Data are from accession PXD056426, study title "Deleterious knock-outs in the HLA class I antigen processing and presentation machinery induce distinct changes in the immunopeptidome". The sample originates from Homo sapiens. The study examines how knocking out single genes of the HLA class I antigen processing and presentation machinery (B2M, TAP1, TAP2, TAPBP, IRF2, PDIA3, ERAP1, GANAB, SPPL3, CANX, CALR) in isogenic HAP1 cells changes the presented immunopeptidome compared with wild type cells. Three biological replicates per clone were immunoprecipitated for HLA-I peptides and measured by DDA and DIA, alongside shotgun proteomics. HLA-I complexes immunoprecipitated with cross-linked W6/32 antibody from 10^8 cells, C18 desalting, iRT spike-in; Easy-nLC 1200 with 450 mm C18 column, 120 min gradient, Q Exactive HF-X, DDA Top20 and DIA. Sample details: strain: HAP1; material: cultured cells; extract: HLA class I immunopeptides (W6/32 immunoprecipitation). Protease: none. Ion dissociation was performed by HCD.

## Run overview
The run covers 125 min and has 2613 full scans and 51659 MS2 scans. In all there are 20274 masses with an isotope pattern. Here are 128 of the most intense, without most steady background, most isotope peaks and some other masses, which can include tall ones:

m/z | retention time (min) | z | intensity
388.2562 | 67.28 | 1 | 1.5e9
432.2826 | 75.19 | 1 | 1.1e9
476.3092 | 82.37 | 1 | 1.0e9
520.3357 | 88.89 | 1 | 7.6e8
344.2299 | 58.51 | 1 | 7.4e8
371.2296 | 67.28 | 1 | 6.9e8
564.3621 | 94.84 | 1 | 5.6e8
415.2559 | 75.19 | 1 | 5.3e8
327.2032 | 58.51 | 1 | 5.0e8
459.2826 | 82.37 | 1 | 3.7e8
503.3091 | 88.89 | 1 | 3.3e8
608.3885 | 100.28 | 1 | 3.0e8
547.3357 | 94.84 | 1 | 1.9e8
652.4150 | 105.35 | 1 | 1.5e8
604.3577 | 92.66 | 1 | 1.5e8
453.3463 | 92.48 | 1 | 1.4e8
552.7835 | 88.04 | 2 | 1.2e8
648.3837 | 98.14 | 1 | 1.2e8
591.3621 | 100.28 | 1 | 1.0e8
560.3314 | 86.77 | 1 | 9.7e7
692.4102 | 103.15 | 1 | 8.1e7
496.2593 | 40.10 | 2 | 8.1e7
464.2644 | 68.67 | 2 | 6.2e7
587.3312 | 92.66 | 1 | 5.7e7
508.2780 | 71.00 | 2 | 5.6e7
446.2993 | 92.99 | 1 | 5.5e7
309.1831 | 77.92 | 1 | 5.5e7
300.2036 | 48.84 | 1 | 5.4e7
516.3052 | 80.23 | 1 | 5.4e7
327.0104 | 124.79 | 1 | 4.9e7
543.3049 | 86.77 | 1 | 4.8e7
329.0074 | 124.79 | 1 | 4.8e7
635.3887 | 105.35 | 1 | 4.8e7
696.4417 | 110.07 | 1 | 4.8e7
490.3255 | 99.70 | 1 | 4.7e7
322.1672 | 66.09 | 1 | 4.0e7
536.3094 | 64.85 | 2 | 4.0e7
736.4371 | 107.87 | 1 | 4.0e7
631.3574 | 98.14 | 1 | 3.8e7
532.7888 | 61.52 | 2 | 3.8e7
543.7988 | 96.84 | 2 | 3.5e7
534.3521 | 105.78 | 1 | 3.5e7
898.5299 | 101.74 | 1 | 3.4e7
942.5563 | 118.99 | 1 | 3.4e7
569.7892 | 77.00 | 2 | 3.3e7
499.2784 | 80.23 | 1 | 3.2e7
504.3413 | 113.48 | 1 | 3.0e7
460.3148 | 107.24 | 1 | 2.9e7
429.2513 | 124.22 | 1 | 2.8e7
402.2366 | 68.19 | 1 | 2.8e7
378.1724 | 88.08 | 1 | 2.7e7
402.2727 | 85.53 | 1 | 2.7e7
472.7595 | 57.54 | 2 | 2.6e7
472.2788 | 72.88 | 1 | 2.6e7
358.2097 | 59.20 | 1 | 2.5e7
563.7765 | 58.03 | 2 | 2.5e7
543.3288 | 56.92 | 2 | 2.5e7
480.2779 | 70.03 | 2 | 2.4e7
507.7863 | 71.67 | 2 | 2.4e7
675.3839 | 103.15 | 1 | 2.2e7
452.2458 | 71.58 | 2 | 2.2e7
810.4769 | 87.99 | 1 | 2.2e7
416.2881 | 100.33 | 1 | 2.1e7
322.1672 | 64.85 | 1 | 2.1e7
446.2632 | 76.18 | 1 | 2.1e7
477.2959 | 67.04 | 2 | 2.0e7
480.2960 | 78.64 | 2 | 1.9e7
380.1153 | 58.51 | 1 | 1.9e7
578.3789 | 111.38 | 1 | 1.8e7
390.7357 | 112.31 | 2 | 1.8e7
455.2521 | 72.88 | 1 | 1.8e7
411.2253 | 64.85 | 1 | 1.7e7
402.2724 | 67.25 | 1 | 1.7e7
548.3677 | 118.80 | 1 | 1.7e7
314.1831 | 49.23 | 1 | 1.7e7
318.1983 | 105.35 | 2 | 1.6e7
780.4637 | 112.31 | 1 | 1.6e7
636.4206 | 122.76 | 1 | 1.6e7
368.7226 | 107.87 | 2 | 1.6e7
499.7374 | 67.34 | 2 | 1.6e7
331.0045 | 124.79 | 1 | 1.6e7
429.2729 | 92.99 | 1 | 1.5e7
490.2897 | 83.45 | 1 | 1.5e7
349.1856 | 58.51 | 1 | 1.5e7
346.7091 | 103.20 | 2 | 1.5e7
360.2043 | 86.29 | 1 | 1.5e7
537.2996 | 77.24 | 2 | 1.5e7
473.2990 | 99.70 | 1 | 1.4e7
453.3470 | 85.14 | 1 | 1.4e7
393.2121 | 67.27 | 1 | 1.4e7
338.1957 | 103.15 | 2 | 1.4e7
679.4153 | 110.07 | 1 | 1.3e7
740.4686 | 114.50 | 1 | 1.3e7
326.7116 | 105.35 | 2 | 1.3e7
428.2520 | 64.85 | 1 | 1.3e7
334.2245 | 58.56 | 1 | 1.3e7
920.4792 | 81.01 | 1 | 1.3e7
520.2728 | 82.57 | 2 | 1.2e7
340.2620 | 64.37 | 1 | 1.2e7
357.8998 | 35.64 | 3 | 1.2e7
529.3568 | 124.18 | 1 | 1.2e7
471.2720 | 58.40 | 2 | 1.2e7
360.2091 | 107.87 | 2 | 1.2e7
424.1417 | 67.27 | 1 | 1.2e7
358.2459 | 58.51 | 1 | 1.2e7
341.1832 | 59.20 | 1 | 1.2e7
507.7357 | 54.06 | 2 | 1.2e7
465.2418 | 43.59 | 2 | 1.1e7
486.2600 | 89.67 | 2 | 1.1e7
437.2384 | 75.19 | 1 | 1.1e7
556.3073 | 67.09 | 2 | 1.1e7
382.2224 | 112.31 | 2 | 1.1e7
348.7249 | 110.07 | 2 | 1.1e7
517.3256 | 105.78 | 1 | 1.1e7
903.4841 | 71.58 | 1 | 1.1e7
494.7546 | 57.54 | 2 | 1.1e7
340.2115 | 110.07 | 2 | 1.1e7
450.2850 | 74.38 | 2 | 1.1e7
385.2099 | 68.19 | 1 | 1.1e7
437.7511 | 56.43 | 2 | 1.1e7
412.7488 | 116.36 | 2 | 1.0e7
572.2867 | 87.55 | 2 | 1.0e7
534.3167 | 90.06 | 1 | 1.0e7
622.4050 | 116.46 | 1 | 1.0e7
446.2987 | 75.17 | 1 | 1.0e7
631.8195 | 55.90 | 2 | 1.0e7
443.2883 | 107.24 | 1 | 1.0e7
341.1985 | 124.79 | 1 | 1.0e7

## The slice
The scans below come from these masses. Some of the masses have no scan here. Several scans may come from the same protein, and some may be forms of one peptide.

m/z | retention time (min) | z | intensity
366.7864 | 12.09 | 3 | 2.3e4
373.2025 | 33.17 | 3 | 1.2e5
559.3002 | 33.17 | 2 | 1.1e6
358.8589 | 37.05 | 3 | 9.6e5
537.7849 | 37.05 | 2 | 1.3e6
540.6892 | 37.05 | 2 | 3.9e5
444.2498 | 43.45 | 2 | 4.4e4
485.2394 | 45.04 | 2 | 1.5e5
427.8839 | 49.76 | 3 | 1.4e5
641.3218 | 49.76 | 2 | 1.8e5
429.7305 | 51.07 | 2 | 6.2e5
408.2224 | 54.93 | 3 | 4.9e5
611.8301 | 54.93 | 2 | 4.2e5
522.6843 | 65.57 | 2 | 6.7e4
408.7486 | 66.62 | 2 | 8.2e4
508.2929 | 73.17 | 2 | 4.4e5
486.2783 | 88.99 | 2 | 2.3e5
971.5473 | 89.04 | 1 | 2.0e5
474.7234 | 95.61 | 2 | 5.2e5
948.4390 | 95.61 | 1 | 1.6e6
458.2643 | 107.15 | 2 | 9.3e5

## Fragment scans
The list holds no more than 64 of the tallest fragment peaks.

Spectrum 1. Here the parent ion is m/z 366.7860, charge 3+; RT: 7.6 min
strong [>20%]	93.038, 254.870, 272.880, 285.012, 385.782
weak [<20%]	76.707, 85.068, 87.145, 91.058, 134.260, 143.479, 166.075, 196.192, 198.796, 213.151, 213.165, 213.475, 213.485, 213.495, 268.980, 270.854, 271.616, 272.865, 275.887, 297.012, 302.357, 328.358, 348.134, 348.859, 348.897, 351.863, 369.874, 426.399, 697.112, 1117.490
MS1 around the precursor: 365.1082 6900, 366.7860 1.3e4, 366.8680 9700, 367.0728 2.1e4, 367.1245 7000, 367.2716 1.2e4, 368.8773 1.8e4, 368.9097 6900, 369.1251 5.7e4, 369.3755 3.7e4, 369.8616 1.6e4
Interpretation: unidentified

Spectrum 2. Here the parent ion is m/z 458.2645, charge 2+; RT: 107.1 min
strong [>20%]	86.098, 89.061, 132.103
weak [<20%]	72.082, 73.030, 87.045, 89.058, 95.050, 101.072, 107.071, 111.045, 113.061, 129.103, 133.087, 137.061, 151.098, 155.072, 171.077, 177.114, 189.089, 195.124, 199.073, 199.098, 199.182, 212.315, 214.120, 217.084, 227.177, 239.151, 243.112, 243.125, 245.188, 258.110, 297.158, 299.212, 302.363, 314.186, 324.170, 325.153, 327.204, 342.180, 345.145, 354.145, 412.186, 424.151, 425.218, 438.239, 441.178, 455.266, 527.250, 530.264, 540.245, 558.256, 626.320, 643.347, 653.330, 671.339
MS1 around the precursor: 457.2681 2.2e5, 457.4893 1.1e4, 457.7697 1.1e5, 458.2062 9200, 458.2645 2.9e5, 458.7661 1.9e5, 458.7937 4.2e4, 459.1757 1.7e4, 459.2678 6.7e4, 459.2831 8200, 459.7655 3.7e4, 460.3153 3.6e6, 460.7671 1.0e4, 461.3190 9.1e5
Interpretation: SEQGGVLLL (confidence 0.98)
Fragment matches:
72.082  V immonium
86.098  L/I immonium
101.072  Q immonium
132.103  y1+
189.089  a2+
199.073  b2-H2O+
214.120  int GGV
217.084  b2+
227.177  y2-H2O+
243.112  int QGG
245.188  y2+
258.110  int EQ
327.204  int GGVL
342.180  int QGGV
345.145  b3+
441.178  b5-H2O+
530.264  a6+
540.245  b6-H2O+
558.256  b6+
643.347  a7+
653.330  b7-H2O+
671.339  b7+

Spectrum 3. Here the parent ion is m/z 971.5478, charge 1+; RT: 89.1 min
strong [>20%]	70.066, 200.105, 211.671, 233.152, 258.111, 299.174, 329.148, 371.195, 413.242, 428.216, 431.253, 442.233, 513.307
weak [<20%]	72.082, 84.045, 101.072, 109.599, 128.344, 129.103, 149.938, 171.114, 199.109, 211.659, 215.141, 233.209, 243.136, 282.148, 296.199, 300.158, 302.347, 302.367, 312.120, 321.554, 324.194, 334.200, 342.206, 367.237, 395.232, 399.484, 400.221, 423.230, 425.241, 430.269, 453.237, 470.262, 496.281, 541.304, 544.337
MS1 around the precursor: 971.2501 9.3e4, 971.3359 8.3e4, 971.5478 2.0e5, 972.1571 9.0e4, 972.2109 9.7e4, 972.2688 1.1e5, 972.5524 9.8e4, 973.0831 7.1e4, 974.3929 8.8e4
Interpretation: VAQELPTTL (confidence 0.99)
Fragment matches:
70.066  P immonium
72.082  V immonium
84.045  E-H2O immonium
101.072  Q immonium
171.114  b2+
215.141  y2-H2O+
233.152  y2+
282.148  int PTT-H2O
299.174  b3+
300.158  int PTT
329.148  int AQE
334.200  y3+
371.195  int QEL
400.221  a4+
413.242  y4-H2O+
428.216  b4+
431.253  y4+
442.233  int AQEL
513.307  a5+
541.304  b5+
544.337  y5+

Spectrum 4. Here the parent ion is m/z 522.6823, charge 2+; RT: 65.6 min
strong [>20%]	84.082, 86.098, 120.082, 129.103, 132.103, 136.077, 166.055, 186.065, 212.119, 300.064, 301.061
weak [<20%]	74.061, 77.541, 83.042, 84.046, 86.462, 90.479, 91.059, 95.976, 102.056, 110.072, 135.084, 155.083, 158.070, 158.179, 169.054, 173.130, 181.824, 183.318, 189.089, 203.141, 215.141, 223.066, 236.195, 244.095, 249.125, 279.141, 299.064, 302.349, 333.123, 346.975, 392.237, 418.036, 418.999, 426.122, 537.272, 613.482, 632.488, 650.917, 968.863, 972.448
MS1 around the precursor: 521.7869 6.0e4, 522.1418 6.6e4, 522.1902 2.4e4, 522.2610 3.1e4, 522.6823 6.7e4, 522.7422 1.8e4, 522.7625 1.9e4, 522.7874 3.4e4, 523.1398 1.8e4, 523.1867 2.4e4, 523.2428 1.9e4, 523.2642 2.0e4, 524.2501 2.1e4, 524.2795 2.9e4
Interpretation: unassigned

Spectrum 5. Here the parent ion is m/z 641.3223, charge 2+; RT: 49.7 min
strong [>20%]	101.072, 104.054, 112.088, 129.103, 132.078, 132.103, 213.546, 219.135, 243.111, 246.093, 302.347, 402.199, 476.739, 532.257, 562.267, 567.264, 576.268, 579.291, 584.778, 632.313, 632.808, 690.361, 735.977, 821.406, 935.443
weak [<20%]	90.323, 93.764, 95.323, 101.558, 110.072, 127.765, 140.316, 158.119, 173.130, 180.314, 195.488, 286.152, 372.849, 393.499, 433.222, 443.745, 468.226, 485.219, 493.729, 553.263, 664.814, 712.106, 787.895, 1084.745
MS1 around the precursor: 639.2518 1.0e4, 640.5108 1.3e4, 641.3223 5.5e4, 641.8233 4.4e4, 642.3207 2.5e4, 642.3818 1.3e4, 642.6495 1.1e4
Interpretation: REFEKMNQSL (confidence 0.99)
Fragment matches:
101.072  Q immonium
104.054  M immonium
112.088  R-NH3 immonium
132.103  y1+
219.135  y2+
243.111  int NQ
246.093  int MN
286.152  b2+
402.199  b6-H2O++
433.222  b3+
468.226  b7++
532.257  b8++
562.267  b4+
567.264  b9-NH3++
632.313  precursor-H2O++
632.808  precursor-NH3++
690.361  b5+
821.406  b6+
935.443  b7+

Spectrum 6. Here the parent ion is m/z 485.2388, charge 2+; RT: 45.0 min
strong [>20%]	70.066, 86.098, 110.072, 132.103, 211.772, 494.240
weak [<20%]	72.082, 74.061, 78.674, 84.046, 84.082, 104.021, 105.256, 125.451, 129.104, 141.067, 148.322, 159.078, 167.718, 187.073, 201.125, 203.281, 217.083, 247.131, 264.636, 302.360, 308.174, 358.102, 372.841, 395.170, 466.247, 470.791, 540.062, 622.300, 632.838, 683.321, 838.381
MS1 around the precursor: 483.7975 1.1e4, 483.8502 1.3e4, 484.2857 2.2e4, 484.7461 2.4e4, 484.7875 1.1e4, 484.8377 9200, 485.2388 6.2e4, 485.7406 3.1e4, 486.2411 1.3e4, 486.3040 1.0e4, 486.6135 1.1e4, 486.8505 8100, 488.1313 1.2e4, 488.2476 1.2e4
Interpretation: GEAHVQTDI (confidence 0.99)
Fragment matches:
72.082  V immonium
74.061  T immonium
84.046  E-H2O immonium
86.098  L/I immonium
110.072  H immonium
132.103  y1+
159.078  a2+
187.073  b2+
217.083  int TD
247.131  y2+
308.174  int AHV
395.170  b4+
466.247  a5+
494.240  b5+
622.300  b6+
838.381  b8+

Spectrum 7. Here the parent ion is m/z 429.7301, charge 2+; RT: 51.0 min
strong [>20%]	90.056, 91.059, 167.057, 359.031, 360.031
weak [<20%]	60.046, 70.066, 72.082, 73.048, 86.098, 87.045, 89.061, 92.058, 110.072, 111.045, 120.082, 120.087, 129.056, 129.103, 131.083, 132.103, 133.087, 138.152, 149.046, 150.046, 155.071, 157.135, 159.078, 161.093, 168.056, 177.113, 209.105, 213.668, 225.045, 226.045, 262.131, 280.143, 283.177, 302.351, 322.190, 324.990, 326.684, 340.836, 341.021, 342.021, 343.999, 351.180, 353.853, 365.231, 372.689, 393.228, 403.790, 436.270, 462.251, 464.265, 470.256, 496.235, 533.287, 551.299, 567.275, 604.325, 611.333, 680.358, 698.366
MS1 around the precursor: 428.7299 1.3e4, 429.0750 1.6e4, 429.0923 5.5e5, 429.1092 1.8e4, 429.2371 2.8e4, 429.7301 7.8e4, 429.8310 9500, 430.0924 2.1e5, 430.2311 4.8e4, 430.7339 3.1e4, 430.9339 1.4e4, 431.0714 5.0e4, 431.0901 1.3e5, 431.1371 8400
Interpretation: LAHAAFSAA (confidence 0.99)
Fragment matches:
60.046  S immonium
86.098  L/I immonium
90.056  y1+
110.072  H immonium
120.082  F immonium
157.135  a2+
161.093  y2+
280.143  int AHA
322.190  b3+
351.180  int AHAA
365.231  a4+
393.228  b4+
436.270  a5+
464.265  b5+
611.333  b6+
680.358  b7-H2O+
698.366  b7+

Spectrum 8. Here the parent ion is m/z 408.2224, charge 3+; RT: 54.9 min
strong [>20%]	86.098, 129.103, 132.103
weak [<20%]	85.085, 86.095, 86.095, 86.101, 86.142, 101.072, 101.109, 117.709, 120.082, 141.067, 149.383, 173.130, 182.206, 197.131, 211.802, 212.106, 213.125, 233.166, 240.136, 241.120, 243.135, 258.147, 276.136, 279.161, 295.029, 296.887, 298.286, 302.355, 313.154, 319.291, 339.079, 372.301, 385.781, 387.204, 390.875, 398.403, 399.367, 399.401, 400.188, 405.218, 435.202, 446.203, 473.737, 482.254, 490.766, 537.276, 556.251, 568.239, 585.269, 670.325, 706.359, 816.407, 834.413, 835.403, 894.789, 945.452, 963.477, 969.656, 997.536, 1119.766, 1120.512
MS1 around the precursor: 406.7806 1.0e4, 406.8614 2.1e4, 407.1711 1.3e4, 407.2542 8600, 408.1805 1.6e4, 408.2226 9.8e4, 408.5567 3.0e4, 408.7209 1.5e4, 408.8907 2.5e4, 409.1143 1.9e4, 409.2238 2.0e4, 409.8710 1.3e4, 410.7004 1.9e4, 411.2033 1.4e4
Interpretation: KEFLSRSDQL (confidence 0.90)
Fragment matches:
86.095  L/I immonium
101.072  Q immonium
101.109  a1+
120.082  F immonium
132.103  y1+
240.136  b2-H2O+
241.120  b2-NH3+
243.135  y2-NH3+
258.147  b2+
387.204  b3-H2O+
405.218  b3+
446.203  int SRSD
473.737  b8-NH3++
482.254  b8++
537.276  b9-H2O++

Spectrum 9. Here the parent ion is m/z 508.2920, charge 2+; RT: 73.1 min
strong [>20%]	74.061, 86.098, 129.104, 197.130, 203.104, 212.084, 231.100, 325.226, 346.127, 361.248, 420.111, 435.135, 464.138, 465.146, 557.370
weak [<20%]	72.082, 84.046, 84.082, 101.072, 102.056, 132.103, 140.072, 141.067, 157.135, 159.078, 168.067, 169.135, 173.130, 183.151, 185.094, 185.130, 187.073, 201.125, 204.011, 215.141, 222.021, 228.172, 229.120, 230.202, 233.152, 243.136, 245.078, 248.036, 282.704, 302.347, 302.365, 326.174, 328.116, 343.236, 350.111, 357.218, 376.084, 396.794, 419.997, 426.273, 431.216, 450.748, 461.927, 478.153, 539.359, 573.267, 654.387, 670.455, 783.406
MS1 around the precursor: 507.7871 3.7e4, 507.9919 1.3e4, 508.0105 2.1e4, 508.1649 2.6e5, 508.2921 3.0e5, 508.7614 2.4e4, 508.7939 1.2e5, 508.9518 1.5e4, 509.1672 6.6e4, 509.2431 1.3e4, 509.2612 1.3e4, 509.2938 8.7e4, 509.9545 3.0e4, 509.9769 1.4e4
Interpretation: TEDIPVKTL (confidence 0.99)
Fragment matches:
72.082  V immonium
74.061  a1+
84.046  E-H2O immonium
84.082  K-NH3 immonium
86.098  L/I immonium
102.056  E immonium
132.103  y1+
169.135  int PV-CO
197.130  int PV
201.125  int DI-CO
203.104  a2+
215.141  y2-H2O+
228.172  int VK
229.120  int DI
231.100  b2+
233.152  y2+
245.078  int ED
325.226  int PVK
326.174  int DIP
328.116  b3-H2O+
343.236  y3-H2O+
346.127  b3+
361.248  y3+
426.273  int PVKT
539.359  y5-H2O+
557.370  y5+
670.455  y6+

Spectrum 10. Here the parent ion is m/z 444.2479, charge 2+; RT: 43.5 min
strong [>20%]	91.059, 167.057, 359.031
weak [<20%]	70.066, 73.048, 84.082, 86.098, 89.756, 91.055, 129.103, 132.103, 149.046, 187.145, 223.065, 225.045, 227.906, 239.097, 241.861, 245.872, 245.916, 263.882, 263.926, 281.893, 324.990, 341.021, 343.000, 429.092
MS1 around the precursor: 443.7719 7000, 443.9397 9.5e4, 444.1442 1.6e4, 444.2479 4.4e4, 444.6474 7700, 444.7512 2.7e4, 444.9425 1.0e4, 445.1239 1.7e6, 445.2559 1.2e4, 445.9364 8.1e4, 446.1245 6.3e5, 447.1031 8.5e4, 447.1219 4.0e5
Interpretation: none found

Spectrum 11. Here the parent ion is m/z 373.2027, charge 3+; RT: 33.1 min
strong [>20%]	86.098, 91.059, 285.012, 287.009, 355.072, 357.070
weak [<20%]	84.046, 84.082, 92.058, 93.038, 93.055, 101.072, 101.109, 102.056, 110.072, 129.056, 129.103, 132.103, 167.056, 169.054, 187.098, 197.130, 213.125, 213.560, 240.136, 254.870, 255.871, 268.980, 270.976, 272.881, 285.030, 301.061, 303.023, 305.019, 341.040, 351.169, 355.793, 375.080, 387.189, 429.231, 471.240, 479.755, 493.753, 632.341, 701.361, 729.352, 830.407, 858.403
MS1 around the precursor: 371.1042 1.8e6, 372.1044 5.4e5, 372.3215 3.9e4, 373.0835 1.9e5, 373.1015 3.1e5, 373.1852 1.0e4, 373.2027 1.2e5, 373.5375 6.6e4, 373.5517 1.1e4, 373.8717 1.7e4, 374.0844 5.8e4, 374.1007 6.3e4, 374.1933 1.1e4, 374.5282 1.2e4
Interpretation: KEEVSRQEL (confidence 0.90)
Fragment matches:
84.046  E-H2O immonium
84.082  K-NH3 immonium
86.098  L/I immonium
101.072  Q immonium
101.109  a1+
102.056  E immonium
132.103  y1+
240.136  b2-H2O+
387.189  b3+
429.231  b7++
493.753  b8++
632.341  y5+

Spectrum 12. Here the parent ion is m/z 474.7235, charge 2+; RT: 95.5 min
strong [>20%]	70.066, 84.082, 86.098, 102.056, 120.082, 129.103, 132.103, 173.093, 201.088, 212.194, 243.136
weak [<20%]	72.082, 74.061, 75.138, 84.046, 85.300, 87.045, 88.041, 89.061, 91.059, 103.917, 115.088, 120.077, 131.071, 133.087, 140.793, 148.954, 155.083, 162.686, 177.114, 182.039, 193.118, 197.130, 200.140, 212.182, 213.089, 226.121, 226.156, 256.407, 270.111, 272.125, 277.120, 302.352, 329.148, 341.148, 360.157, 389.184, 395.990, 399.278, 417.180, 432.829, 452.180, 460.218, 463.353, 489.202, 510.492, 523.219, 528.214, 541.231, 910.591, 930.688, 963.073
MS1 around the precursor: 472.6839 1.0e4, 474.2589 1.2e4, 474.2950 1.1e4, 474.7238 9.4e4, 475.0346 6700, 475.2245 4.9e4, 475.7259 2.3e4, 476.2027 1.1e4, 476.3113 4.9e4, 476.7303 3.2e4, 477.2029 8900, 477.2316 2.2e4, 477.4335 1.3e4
Interpretation: AEAGPDFEL (confidence 0.98)
Fragment matches:
70.066  P immonium
84.046  E-H2O immonium
86.098  L/I immonium
88.041  D immonium
102.056  E immonium
120.082  F immonium
132.103  y1+
155.083  int GP
173.093  a2+
201.088  b2+
213.089  int PD
226.121  int AGP
243.136  y2-H2O+
270.111  int GPD
272.125  b3+
277.120  int FE
329.148  b4+
341.148  int AGPD
360.157  int PDF
417.180  int GPDF
489.202  int PDFE
523.219  b6-H2O+
541.231  b6+

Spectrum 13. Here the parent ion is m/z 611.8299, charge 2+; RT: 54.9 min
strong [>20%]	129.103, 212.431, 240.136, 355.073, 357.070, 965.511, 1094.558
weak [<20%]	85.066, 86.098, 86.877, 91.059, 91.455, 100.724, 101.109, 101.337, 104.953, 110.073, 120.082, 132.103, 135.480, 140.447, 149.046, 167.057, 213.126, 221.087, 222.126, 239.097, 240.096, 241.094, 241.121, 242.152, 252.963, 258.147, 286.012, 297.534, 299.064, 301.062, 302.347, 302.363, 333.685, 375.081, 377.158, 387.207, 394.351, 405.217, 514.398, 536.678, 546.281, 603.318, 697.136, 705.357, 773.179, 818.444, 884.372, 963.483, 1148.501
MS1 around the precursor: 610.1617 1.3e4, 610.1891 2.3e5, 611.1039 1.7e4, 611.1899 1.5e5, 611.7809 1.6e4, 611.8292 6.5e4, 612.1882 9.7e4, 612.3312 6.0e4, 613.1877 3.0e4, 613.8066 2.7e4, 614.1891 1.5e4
Same neutral mass as scan 8, in a different charge state and at about the same time. Recurring here: scan 8's b2+, b3+ and y1+.
Interpretation: KEFLSRSDQL (confidence 0.99)
Fragment matches:
86.098  L/I immonium
101.109  a1+
120.082  F immonium
132.103  y1+
240.136  b2-H2O+
241.121  b2-NH3+
242.152  y2-H2O+
258.147  b2+
387.207  b3-H2O+
405.217  b3+
546.281  b9++
603.318  precursor-NH3++
705.357  y6+
818.444  y7+
965.511  y8+
1094.558  y9+

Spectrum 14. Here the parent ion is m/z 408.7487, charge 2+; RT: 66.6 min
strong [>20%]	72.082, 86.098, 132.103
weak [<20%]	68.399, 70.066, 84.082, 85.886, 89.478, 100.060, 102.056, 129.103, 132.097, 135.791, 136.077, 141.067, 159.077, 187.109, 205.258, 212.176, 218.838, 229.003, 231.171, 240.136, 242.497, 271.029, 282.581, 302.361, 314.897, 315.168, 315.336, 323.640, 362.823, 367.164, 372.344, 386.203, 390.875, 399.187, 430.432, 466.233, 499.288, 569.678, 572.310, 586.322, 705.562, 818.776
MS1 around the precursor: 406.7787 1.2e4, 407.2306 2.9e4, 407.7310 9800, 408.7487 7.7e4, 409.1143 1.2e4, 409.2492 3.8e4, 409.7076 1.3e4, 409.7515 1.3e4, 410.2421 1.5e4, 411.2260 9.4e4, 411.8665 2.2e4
Interpretation: unassigned

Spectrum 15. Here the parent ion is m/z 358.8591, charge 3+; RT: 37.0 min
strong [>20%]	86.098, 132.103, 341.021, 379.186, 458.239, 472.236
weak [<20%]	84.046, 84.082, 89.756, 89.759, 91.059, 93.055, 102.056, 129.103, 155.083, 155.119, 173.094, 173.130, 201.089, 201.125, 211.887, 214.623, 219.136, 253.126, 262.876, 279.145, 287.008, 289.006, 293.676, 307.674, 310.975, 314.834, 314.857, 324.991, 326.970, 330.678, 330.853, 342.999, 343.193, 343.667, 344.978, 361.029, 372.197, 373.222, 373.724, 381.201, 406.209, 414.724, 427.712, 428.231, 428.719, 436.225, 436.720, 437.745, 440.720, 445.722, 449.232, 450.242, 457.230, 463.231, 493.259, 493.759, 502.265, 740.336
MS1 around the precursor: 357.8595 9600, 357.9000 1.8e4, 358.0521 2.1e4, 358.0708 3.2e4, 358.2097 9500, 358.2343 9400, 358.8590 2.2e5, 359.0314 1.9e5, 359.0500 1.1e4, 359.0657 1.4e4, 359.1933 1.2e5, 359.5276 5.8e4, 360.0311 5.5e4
Interpretation: AEERRDVSL (confidence 0.99)
Fragment matches:
84.046  E-H2O immonium
86.098  L/I immonium
102.056  E immonium
132.103  y1+
173.094  a2+
201.089  b2+
201.125  y2-H2O+
219.136  y2+
373.222  y6++
379.186  b6++
428.719  b7++
437.745  y7++
458.239  int RDVS
463.231  b8-H2O++
472.236  b8++
493.259  y8-H2O++
493.759  y8-H2O++ M+1
502.265  y8++
740.336  b6-NH3+

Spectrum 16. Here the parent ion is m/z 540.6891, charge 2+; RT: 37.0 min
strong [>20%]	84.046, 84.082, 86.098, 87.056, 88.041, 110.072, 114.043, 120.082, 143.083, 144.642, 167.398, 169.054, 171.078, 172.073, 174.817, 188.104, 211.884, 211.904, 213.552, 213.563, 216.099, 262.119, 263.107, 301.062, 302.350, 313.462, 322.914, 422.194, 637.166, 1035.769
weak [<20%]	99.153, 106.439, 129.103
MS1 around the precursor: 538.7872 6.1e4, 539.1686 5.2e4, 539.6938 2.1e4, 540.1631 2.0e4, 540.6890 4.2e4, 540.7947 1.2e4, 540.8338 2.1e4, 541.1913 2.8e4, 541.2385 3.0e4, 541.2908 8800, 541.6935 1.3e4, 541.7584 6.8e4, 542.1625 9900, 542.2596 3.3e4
Interpretation: not identified

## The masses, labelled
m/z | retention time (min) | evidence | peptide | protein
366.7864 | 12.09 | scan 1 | not assigned | -
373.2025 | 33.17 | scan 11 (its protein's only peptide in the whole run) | KEEVSRQEL | TADA3 (rests on one peptide)
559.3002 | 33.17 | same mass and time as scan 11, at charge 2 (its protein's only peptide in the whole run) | KEEVSRQEL | TADA3 (rests on one peptide)
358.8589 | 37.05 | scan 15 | AEERRDVSL | MSH6
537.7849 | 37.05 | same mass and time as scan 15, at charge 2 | AEERRDVSL | MSH6
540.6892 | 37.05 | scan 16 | not assigned | -
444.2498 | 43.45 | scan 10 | not assigned | -
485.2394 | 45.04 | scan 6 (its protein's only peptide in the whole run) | GEAHVQTDI | TMEM67 (rests on one peptide)
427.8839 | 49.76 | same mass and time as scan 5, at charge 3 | REFEKMNQSL | MSH6
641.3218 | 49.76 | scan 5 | REFEKMNQSL | MSH6
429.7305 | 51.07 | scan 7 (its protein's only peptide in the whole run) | LAHAAFSAA | MMGT1 (rests on one peptide)
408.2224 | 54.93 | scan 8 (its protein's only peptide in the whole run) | KEFLSRSDQL | SEC31A (rests on one peptide)
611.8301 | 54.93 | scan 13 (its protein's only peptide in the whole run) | KEFLSRSDQL | SEC31A (rests on one peptide)
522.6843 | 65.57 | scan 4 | not assigned | -
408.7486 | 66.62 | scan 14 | not assigned | -
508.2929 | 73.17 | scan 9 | TEDIPVKTL | IARS1
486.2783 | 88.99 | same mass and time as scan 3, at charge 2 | VAQELPTTL | SON
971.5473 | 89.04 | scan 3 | VAQELPTTL | SON
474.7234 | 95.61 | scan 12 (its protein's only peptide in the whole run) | AEAGPDFEL | RTKN (rests on one peptide)
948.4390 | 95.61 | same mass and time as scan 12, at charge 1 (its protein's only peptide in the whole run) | AEAGPDFEL | RTKN (rests on one peptide)
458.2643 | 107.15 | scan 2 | SEQGGVLLL | IARS1

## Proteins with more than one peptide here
- Scans 2 and 9: 2 peptides of Isoleucine--tRNA ligase, cytoplasmic (IARS1, P41252). These scans cover residues 1092-1100 and 1238-1246 of its 1262 residues.
- Scans 5 and 15: 2 peptides of DNA mismatch repair protein Msh6 (MSH6, P52701). These scans cover residues 1021-1029 and 1321-1330 of its 1360 residues.